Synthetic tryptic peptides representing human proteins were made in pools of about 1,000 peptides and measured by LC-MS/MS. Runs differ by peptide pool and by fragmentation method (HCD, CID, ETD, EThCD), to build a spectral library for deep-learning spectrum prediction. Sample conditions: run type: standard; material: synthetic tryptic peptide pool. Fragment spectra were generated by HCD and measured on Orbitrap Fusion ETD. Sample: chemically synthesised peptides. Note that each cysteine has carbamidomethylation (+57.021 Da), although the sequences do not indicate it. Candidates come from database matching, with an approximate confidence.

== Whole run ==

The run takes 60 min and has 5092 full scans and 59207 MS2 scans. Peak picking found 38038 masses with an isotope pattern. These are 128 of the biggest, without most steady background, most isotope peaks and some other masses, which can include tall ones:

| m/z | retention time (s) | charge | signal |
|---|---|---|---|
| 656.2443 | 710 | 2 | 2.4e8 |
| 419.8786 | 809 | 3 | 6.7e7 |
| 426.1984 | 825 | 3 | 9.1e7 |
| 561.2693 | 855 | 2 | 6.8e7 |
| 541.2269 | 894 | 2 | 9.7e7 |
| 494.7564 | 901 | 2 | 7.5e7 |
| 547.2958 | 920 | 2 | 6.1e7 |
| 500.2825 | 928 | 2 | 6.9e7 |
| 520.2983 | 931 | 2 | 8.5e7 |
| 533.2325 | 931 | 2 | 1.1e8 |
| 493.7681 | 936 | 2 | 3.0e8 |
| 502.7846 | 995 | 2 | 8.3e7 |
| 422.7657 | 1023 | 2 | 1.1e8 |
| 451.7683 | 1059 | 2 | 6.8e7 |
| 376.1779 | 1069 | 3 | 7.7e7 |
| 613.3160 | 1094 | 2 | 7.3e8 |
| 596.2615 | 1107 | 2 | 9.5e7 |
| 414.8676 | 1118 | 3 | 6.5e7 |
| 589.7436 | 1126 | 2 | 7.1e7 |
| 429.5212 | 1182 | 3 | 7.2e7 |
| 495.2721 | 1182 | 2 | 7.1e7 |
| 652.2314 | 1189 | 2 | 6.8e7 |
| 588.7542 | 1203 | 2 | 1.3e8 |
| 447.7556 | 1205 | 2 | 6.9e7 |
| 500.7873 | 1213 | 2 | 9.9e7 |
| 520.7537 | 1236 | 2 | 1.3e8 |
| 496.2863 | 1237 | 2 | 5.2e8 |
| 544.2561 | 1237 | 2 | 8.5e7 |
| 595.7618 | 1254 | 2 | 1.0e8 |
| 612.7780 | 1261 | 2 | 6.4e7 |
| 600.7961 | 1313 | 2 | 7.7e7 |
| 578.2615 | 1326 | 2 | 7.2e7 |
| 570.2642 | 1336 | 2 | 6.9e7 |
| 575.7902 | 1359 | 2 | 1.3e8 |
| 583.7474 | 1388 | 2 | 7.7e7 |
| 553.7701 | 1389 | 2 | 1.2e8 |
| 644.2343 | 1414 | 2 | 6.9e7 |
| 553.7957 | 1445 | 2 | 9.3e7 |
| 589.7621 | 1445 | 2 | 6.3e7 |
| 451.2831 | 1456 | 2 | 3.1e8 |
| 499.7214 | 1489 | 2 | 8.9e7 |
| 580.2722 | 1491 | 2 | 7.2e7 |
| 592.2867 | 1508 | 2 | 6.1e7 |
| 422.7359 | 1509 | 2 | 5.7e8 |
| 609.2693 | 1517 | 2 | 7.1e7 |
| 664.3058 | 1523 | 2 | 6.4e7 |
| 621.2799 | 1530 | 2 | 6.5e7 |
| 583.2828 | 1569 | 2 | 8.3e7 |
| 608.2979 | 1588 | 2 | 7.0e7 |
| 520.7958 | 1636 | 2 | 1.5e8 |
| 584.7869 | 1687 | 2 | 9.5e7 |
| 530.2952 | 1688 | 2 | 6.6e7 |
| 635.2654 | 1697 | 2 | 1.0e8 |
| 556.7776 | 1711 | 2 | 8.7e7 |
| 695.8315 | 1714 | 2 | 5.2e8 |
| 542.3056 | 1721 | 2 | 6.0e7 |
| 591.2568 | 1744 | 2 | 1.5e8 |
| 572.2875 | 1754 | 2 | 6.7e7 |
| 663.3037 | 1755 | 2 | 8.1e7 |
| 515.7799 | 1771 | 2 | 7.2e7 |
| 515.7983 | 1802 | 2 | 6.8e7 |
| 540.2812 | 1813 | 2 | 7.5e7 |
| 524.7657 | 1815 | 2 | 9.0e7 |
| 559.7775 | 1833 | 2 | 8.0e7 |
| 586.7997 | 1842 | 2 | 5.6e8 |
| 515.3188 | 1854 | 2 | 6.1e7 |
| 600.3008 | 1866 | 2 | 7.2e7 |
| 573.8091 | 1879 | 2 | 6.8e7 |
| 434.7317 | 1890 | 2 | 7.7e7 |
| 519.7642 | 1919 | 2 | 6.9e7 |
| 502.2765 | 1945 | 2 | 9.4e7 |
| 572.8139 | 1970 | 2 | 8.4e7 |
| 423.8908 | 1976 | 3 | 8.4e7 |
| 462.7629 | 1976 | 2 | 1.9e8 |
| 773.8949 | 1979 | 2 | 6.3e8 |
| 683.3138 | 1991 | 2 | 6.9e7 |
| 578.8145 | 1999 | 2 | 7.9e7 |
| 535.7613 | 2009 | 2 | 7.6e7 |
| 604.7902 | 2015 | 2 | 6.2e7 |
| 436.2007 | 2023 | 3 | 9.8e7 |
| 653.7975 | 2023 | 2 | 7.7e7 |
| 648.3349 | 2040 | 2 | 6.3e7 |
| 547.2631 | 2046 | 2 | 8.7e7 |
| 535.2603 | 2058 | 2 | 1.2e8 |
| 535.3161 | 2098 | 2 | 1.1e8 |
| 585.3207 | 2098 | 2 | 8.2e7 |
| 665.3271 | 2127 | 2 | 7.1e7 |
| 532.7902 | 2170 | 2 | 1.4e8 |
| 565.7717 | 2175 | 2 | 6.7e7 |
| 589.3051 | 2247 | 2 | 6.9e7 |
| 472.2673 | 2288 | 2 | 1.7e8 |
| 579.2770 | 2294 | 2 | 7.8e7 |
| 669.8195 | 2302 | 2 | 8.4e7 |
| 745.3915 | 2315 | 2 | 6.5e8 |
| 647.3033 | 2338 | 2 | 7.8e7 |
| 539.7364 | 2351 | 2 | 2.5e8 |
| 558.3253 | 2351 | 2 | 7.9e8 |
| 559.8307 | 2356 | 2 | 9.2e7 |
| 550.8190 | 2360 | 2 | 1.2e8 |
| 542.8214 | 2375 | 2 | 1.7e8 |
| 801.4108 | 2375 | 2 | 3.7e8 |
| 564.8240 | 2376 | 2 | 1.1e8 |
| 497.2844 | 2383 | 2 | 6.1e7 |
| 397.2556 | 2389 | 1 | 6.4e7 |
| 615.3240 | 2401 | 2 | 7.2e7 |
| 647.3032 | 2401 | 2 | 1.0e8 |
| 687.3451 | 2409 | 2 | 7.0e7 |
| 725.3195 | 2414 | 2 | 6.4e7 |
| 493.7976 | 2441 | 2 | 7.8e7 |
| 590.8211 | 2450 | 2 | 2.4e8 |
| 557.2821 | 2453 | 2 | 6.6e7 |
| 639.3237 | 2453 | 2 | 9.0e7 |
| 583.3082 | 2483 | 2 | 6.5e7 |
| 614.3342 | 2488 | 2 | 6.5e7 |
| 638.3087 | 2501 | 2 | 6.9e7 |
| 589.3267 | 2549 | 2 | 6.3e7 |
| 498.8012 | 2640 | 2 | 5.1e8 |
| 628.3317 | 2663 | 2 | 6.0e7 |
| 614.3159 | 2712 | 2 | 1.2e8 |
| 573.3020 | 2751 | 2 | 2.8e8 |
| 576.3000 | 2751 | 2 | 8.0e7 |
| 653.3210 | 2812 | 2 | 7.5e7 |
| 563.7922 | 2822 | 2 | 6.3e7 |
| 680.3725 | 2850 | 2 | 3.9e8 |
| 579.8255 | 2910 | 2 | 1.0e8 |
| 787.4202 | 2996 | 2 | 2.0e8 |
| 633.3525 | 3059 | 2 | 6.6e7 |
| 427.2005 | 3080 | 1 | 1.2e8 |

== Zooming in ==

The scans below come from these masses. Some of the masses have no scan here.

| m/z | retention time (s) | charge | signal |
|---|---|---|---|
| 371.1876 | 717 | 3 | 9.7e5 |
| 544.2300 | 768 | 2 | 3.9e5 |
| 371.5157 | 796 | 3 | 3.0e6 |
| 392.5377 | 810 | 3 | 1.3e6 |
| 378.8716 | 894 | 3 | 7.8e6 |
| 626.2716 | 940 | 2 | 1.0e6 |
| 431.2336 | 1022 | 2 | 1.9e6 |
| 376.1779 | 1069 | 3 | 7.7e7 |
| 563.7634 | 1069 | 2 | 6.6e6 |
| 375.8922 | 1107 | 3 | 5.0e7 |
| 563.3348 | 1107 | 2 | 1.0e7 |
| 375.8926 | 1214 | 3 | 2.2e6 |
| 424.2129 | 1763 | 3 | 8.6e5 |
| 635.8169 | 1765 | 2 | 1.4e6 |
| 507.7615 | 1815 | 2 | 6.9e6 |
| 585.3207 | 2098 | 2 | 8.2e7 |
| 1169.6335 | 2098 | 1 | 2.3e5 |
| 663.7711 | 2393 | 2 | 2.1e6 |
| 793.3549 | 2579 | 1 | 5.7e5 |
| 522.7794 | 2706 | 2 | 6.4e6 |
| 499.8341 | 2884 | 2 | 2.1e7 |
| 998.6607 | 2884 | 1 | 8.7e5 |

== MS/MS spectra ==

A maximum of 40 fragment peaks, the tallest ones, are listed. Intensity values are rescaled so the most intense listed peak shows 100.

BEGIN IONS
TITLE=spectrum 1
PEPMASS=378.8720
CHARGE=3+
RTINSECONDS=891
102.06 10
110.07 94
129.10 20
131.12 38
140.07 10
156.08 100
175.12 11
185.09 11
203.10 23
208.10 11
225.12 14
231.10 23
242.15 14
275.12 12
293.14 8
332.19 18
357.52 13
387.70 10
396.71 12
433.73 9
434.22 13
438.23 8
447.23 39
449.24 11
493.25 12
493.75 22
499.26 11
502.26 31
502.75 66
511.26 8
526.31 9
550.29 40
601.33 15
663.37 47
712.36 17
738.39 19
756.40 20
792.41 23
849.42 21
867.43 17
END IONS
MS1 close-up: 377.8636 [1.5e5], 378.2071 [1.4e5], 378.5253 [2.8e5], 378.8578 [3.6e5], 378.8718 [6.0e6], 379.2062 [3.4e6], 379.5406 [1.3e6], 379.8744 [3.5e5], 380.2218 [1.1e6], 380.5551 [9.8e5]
Peak identities: y1 (156.08) | y2 (293.14) | y3 (449.24) | y3++ (225.12) | y4 (550.29) | y5 (663.37) | y5++ (332.19) | y6 (792.41) | y6++ (396.71) | y7++ (447.23) | y8++ (511.26) | b2 (242.15) | y2-H2O (275.12) | y6-H2O++ (387.70) | y7-H2O++ (438.23) | y8-H2O++ (502.26) | y8-NH3++ (502.75) | internal TE-CO (203.10) | internal TE (231.10) | Imm-E (102.06) | Imm-H (110.07)
Shortlist:
1. LQTELTRHH, probability 99%

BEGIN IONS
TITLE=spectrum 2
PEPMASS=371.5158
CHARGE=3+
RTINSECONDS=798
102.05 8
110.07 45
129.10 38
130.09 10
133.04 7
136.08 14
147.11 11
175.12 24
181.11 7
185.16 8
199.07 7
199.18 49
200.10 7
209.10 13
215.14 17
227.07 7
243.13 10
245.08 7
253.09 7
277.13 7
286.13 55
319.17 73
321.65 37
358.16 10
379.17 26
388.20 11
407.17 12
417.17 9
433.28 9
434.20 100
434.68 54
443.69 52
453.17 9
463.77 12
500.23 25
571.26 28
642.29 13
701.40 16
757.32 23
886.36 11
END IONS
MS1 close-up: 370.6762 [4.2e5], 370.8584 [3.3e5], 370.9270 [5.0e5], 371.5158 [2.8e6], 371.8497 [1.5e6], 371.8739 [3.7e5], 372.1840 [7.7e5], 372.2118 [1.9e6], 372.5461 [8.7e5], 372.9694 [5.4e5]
Peak identities: y1 (175.12) | y3 (319.17) | y4 (434.20) | y5 (571.26) | y5++ (286.13) | y6 (642.29) | y6++ (321.65) | y7 (757.32) | y7++ (379.17) | y8 (886.36) | y8++ (443.69) | y9++ (500.23) | y4-NH3 (417.17) | y5-H2O++ (277.13) | y8-H2O++ (434.68) | a2 (199.18) | internal AH-CO (181.11) | internal AH (209.10) | internal IE-CO (215.14) | internal ED-H2O (227.07) | internal IE (243.13) | internal ED (245.08) | internal HN(deam) (253.09) | internal IED (358.16) | internal EDAH (453.17) | Imm-E (102.05) | Imm-H (110.07)
Shortlist:
1. IIEDAHN(deam)SGR, probability 99%

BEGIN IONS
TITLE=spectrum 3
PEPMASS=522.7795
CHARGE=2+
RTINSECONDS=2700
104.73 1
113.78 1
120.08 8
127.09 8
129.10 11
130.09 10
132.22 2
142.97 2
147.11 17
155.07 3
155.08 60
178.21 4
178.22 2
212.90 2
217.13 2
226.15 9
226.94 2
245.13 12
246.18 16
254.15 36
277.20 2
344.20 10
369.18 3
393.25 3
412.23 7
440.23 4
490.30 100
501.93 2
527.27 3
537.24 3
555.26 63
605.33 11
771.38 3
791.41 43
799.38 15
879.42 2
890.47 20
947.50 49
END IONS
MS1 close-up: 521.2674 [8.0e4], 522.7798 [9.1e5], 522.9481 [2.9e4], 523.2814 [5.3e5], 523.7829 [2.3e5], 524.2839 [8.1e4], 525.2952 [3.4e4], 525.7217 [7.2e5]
Peak identities: y1 (147.11) | y2 (246.18) | y3 (393.25) | y4 (490.30) | y5 (605.33) | y6 (791.41) | y7 (890.47) | y8 (947.50) | b2 (155.08) | b3 (254.15) | b4 (440.23) | b5 (555.26) | b7 (799.38) | y1-H2O (129.10) | y1-NH3 (130.09) | b5-H2O (537.24) | a2 (127.09) | a3 (226.15) | a4 (412.23) | a7 (771.38) | internal PF-CO (217.13) | internal PF (245.13) | internal PFV (344.20) | Imm-F (120.08)
Shortlist:
1. PGVWDPFVK, probability 99%

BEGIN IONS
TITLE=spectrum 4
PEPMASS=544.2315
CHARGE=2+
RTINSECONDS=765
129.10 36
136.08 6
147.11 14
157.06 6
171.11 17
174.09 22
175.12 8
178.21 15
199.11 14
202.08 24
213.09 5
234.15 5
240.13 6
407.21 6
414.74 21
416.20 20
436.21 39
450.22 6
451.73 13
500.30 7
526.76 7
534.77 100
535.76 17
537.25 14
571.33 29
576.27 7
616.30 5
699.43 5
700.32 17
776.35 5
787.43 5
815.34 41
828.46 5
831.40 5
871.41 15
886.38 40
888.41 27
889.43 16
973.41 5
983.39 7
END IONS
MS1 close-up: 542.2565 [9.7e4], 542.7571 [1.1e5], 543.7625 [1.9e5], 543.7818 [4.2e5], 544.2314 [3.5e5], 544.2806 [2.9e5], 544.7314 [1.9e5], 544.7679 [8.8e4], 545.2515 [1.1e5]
Peak identities: y1 (147.11) | y2 (234.15) | y4 (450.22) | y5 (537.25) | y6 (700.32) | y7 (815.34) | y8 (886.38) | y9 (973.41) | b2 (202.08) | y1-H2O (129.10) | a2 (174.09) | Imm-Y (136.08)
Shortlist:
1. NSADYSSESK, probability 99%

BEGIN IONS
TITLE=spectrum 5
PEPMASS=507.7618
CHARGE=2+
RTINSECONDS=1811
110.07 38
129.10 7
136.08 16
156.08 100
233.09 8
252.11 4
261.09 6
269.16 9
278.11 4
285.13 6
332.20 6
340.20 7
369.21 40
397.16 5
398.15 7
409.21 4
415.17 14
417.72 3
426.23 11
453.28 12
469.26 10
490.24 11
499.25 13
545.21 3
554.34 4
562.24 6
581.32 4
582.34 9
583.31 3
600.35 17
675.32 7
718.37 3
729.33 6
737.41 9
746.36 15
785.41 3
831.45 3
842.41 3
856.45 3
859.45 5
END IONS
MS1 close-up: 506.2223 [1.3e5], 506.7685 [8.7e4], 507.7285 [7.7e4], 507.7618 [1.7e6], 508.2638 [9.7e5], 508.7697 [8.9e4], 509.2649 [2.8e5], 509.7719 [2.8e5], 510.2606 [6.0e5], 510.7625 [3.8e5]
Peak identities: y1 (156.08) | y2 (269.16) | y3 (340.20) | y4 (453.28) | y5 (600.35) | y6 (737.41) | y6++ (369.21) | y7++ (426.23) | b2 (278.11) | b3 (415.17) | b4 (562.24) | b5 (675.32) | b6 (746.36) | b7 (859.45) | y7-NH3++ (417.72) | b2-NH3 (261.09) | b3-H2O (397.16) | b3-NH3 (398.15) | b4-NH3 (545.21) | b6-NH3 (729.33) | b7-NH3 (842.41) | a6 (718.37) | a7 (831.45) | precursor-NH3++ (499.25) | internal NH (252.11) | internal HF (285.13) | internal FLA (332.20) | internal HFLA (469.26) | Imm-H (110.07) | Imm-Y (136.08)
Shortlist:
1. YNHFLAIH, probability 99%

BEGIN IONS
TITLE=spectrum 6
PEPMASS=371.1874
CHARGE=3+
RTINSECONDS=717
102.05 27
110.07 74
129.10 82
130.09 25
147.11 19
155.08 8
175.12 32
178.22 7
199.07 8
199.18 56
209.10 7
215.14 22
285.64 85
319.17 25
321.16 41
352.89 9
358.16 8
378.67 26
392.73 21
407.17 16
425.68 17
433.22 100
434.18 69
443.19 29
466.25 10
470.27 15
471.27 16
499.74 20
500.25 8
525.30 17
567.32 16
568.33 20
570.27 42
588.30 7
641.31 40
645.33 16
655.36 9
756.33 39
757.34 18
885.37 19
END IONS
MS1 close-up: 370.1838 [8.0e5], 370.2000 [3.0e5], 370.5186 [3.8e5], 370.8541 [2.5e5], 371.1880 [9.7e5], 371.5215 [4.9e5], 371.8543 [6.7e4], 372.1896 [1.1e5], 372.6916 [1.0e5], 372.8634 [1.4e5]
Against scan 2, this peptide measures about 0.99 Da lighter. Recurring here: scan 2's y1 and y3. Moved by the same mass, divided by the ion's charge: scan 2's y4 to 433.22, y5 to 570.27, y5++ to 285.64, y6 to 641.31, y6++ to 321.16.
Peak identities: y1 (175.12) | y3 (319.17) | y4 (433.22) | y5 (570.27) | y5++ (285.64) | y6 (641.31) | y6++ (321.16) | y7 (756.33) | y7++ (378.67) | y8 (885.37) | y8++ (443.19) | y9++ (499.74) | y8-H2O++ (434.18) | a2 (199.18) | internal AH (209.10) | internal IED (358.16) | Imm-E (102.05) | Imm-H (110.07) | y7 isotope (757.34)
Shortlist:
1. IIEDAHNSGR, probability 99%

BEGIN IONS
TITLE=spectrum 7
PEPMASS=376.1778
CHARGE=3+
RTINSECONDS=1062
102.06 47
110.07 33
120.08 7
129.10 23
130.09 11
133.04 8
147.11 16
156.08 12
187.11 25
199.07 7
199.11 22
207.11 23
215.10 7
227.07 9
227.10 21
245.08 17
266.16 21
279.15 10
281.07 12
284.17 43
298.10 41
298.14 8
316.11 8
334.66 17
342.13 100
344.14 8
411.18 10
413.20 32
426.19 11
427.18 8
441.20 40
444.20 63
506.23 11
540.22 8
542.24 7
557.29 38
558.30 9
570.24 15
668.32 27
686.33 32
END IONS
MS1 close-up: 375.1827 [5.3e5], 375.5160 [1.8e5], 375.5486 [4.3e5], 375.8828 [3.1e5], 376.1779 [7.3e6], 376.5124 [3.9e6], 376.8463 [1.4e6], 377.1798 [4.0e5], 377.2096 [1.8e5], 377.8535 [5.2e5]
Peak identities: y1 (147.11) | y2 (284.17) | y3 (444.20) | y4 (557.29) | y4++ (279.15) | y5 (686.33) | b2 (227.10) | b3 (342.13) | b4 (441.20) | b5 (570.24) | y1-H2O (129.10) | y1-NH3 (130.09) | y2-H2O (266.16) | y3-H2O (426.19) | y3-NH3 (427.18) | y5-H2O (668.32) | y5-H2O++ (334.66) | y8-H2O++ (506.23) | a2 (199.11) | a4 (413.20) | a5 (542.24) | internal DV-CO (187.11) | internal DV (215.10) | internal ED-H2O (227.07) | internal ED (245.08) | internal CH (298.10) | internal EDV (344.14) | internal LCH (411.18) | internal ELCH (540.22) | Imm-E (102.06) | Imm-H (110.07) | Imm-C(cam) (133.04) | y4 isotope (558.30)
Shortlist:
1. PEDVELCHK, probability 99%

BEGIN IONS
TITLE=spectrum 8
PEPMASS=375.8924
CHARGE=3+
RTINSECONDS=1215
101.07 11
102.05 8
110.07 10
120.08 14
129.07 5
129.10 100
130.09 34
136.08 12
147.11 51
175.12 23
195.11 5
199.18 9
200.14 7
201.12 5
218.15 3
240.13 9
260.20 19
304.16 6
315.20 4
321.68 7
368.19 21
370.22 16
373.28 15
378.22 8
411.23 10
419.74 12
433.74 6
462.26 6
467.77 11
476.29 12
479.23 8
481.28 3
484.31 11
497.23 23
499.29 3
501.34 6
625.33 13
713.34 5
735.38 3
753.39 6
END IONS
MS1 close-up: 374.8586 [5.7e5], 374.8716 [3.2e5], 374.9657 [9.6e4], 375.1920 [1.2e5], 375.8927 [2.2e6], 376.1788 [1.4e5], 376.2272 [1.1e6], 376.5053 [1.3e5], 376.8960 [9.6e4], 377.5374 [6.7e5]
Peak identities: y1 (147.11) | y2 (260.20) | y3 (373.28) | y4 (501.34) | b4 (368.19) | b5 (497.23) | b6 (625.33) | b7 (753.39) | b8++ (433.74) | y1-H2O (129.10) | y1-NH3 (130.09) | y4-NH3 (484.31) | b5-H2O (479.23) | b6-H2O++ (304.16) | b7-H2O (735.38) | b9-H2O++ (481.28) | precursor-NH3+++ (370.22) | internal GA (129.07) | internal AK (200.14) | internal EKQL (499.29) | Imm-Q (101.07) | Imm-E (102.05)
Shortlist:
1. (pyro)-QGAKEKQLLK, probability 99%

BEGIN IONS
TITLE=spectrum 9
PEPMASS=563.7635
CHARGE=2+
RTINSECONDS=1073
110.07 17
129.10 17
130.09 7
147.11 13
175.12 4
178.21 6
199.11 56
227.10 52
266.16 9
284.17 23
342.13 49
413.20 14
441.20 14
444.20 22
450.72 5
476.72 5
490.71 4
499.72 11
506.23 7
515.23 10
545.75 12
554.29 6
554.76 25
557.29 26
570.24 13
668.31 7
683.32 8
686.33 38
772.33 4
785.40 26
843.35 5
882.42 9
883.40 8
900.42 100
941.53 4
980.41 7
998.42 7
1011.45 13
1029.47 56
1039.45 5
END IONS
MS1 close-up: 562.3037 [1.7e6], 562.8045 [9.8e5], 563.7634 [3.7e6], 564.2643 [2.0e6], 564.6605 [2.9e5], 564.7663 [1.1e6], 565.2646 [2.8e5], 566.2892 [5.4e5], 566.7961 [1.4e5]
Same neutral mass as scan 7, at another charge and at about the same time. Shared peaks include that scan's b3, b4, b5, y1, y2, y3, y4 and y5.
Peak identities: y1 (147.11) | y2 (284.17) | y3 (444.20) | y4 (557.29) | y5 (686.33) | y6 (785.40) | y7 (900.42) | y7++ (450.72) | y8 (1029.47) | y8++ (515.23) | b2 (227.10) | b3 (342.13) | b4 (441.20) | b5 (570.24) | b6 (683.32) | b7 (843.35) | b8 (980.41) | b8++ (490.71) | y1-H2O (129.10) | y1-NH3 (130.09) | y2-H2O (266.16) | y5-H2O (668.31) | y7-H2O (882.42) | y7-NH3 (883.40) | y8-H2O (1011.45) | y8-H2O++ (506.23) | a2 (199.11) | a4 (413.20) | precursor-H2O++ (554.76) | Imm-H (110.07)
Shortlist:
1. PEDVELCHK, probability 99%

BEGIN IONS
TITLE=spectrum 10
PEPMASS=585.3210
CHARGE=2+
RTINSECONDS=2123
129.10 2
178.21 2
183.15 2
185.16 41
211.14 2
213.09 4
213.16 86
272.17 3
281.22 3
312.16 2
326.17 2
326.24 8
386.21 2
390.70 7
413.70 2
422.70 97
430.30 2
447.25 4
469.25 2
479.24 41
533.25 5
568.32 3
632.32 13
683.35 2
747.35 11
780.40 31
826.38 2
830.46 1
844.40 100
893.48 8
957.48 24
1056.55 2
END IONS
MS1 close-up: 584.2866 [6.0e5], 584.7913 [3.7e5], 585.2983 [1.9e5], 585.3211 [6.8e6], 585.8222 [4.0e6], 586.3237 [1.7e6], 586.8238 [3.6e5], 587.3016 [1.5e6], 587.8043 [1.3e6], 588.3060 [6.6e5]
Peak identities: y2 (272.17) | y3 (386.21) | y4 (533.25) | y5 (632.32) | y6 (747.35) | y7 (844.40) | y7++ (422.70) | y8 (957.48) | y8++ (479.24) | y9 (1056.55) | b2 (213.16) | b3 (326.24) | y4-CH4SO (469.25) | y5-CH4SO (568.32) | y6-CH4SO (683.35) | y7-CH4SO (780.40) | y7-H2O (826.38) | y7-CH4SO++ (390.70) | y7-H2O++ (413.70) | y8-CH4SO (893.48) | y8-CH4SO++ (447.25) | a2 (185.16) | internal LP-CO (183.15) | internal LP (211.14) | internal PD (213.09) | internal PDV (312.16) | internal LPD (326.17)
Shortlist:
1. IVLPDVM(ox)NPR, probability 99%

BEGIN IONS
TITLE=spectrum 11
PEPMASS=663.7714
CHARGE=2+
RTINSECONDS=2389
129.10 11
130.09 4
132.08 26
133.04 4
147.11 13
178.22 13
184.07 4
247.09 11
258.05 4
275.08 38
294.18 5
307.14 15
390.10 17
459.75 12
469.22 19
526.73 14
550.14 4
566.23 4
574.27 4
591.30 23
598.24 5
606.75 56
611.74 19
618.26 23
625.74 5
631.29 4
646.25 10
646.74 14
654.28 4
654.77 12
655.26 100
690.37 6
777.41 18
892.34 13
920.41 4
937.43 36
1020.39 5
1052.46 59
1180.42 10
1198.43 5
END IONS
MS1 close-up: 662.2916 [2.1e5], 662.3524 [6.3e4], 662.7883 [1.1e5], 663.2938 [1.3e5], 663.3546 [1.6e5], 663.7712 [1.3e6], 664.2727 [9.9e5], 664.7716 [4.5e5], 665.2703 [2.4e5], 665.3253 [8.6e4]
Peak identities: y1 (147.11) | y2 (307.14) | y4 (591.30) | y5 (690.37) | y6 (777.41) | y7 (937.43) | y7++ (469.22) | y8 (1052.46) | y8++ (526.73) | y9++ (606.75) | b2 (275.08) | b3 (390.10) | b4 (550.14) | b7 (892.34) | b8 (1020.39) | b9 (1180.42) | y1-H2O (129.10) | y1-NH3 (130.09) | y4-NH3 (574.27) | y7-NH3 (920.41) | y9-NH3++ (598.24) | b2-NH3 (258.05) | a2 (247.09) | precursor-H2O++ (654.77) | precursor-NH3++ (655.26) | Imm-C(cam) (133.04)
Shortlist:
1. NCDCSVRQCK, probability 99%

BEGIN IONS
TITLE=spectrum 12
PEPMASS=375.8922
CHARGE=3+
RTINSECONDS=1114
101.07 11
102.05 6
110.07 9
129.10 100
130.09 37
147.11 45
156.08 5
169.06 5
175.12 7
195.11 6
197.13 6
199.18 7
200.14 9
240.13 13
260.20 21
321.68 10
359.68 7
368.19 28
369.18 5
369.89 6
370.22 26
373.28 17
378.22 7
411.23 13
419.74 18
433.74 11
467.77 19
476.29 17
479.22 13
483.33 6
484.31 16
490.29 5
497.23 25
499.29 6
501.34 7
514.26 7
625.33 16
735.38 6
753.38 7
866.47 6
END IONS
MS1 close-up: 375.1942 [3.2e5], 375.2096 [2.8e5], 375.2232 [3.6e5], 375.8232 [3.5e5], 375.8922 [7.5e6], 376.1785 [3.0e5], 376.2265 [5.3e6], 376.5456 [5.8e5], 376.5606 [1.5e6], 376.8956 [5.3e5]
The same precursor as scan 8, but 2 min earlier. Recurring here: that scan's b5, b6, b7, b8++, y1, y2, y3 and y4.
Peak identities: y1 (147.11) | y2 (260.20) | y3 (373.28) | y4 (501.34) | b2 (169.06) | b4 (368.19) | b5 (497.23) | b6 (625.33) | b7 (753.38) | b8 (866.47) | b8++ (433.74) | b9++ (490.29) | y1-H2O (129.10) | y1-NH3 (130.09) | y4-H2O (483.33) | y4-NH3 (484.31) | b5-H2O (479.22) | b7-H2O (735.38) | precursor-H2O+++ (369.89) | precursor-NH3+++ (370.22) | internal AK (200.14) | internal EKQL (499.29) | Imm-Q (101.07) | Imm-E (102.05)
Shortlist:
1. (pyro)-QGAKEKQLLK, probability 99%

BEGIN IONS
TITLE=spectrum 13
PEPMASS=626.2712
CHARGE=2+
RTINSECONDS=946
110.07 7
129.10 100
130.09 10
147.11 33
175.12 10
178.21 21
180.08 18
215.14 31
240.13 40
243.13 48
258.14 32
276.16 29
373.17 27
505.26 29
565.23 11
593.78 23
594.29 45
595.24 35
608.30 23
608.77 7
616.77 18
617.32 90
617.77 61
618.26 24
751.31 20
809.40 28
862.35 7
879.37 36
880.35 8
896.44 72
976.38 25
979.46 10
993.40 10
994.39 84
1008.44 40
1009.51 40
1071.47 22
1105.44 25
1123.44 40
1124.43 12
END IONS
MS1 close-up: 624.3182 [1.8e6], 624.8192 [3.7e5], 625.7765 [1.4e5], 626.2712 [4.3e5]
Peak identities: y1 (147.11) | y2 (276.16) | y4 (565.23) | y5 (751.31) | y6 (879.37) | y7 (994.39) | y8 (1123.44) | b2 (258.14) | b3 (373.17) | b7 (976.38) | b8 (1105.44) | y1-H2O (129.10) | y1-NH3 (130.09) | y6-NH3 (862.35) | b2-H2O (240.13) | precursor-NH3++ (617.77) | precursor-NH3++ isotope (618.26) | y8 isotope (1124.43)
Shortlist:
1. KEN(deam)QWCEEK, probability 95%

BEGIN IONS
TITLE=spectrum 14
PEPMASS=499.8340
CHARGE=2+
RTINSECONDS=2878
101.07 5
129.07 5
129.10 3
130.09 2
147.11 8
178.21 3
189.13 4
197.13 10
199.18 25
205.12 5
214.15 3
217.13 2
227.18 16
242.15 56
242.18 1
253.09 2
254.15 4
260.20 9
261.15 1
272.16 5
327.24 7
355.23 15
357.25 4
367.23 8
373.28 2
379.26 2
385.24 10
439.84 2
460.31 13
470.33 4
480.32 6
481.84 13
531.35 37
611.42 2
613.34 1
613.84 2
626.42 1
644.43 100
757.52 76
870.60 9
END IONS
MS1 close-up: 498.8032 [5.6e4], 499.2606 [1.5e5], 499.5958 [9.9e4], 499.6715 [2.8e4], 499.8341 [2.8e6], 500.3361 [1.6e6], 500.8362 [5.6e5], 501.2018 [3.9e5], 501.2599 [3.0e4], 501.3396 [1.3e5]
Peak identities: y1 (147.11) | y2 (260.20) | y3 (373.28) | y4 (460.31) | y5 (531.35) | y6 (644.43) | y7 (757.52) | y7++ (379.26) | y8 (870.60) | b2 (129.07) | b3 (242.15) | b4 (355.23) | y1-H2O (129.10) | y1-NH3 (130.09) | y6-H2O (626.42) | a2 (101.07) | a3 (214.15) | a4 (327.24) | internal II-CO (199.18) | internal II (227.18) | internal IAS-H2O (254.15) | internal IAS (272.16) | internal IIAS (385.24)
Shortlist:
1. GAIIIASLIK, probability 99%

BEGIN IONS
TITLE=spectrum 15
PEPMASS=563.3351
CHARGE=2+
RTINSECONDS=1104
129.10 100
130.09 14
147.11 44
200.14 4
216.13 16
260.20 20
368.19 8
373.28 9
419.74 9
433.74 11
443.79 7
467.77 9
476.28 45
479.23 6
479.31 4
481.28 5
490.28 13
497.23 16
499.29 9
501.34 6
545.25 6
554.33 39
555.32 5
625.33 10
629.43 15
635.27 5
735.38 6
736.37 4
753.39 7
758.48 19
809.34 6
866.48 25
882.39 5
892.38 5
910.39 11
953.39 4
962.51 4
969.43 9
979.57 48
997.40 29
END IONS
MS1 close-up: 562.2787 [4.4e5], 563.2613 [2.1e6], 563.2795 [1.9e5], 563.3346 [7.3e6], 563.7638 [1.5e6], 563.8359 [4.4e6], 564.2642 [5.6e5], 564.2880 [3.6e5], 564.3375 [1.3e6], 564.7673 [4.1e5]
The same neutral mass as scan 8, in a different charge state, but 2 min earlier. The peaks in common include scan 8's b5, b6, b7, b8++, y1, y2, y3 and y4.
Peak identities: y1 (147.11) | y2 (260.20) | y3 (373.28) | y4 (501.34) | y5 (629.43) | y6 (758.48) | y7++ (443.79) | y8++ (479.31) | b4 (368.19) | b5 (497.23) | b6 (625.33) | b7 (753.39) | b8 (866.48) | b8++ (433.74) | b9++ (490.28) | y1-H2O (129.10) | y1-NH3 (130.09) | b5-H2O (479.23) | b7-H2O (735.38) | b7-NH3 (736.37) | b9-H2O++ (481.28) | precursor-H2O++ (554.33) | internal AK (200.14) | internal EKQL (499.29)
Shortlist:
1. (pyro)-QGAKEKQLLK, probability 99%

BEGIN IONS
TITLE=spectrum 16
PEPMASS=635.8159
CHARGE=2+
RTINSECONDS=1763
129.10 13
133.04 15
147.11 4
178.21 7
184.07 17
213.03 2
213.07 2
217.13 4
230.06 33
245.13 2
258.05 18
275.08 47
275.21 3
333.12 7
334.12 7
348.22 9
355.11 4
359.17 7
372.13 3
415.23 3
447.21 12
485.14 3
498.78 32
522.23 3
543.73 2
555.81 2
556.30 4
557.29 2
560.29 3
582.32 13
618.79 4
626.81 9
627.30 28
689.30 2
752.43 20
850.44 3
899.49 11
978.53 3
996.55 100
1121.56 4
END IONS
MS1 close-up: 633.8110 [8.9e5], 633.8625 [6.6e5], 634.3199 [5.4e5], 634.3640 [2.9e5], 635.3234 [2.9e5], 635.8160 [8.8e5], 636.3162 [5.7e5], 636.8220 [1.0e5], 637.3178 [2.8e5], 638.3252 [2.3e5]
Peak identities: y1 (147.11) | y2 (275.21) | y5 (582.32) | y7 (752.43) | y8 (899.49) | y9 (996.55) | y9++ (498.78) | y10++ (555.81) | b2 (275.08) | b3 (372.13) | b6 (689.30) | y1-H2O (129.10) | y9-H2O (978.53) | b2-NH3 (258.05) | b3-NH3 (355.11) | a1 (133.04) | precursor-H2O++ (626.81) | precursor-NH3++ (627.30) | internal PF-CO (217.13) | internal PF (245.13) | internal NPF (359.17) | internal PFGI (415.23)
Shortlist:
1. CNPFGIYGSKK, probability 99%

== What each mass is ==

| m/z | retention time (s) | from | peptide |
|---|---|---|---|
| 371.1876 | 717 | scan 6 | IIEDAHNSGR |
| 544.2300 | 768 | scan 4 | NSADYSSESK |
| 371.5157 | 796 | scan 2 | IIEDAHN(deam)SGR |
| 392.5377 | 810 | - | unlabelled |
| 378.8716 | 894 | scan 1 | LQTELTRHH |
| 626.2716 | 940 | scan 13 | KEN(deam)QWCEEK |
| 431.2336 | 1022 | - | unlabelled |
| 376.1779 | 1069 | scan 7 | PEDVELCHK |
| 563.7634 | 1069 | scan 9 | PEDVELCHK |
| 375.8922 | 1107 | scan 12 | (pyro)-QGAKEKQLLK |
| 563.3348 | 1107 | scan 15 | (pyro)-QGAKEKQLLK |
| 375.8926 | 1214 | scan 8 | (pyro)-QGAKEKQLLK |
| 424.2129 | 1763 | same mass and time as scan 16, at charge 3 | CNPFGIYGSKK |
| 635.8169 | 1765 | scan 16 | CNPFGIYGSKK |
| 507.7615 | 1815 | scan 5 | YNHFLAIH |
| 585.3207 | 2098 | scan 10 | IVLPDVM(ox)NPR |
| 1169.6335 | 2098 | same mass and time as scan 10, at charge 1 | IVLPDVM(ox)NPR |
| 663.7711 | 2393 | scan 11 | NCDCSVRQCK |
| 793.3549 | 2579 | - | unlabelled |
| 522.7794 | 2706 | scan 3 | PGVWDPFVK |
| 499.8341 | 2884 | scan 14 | GAIIIASLIK |
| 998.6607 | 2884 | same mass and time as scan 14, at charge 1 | GAIIIASLIK |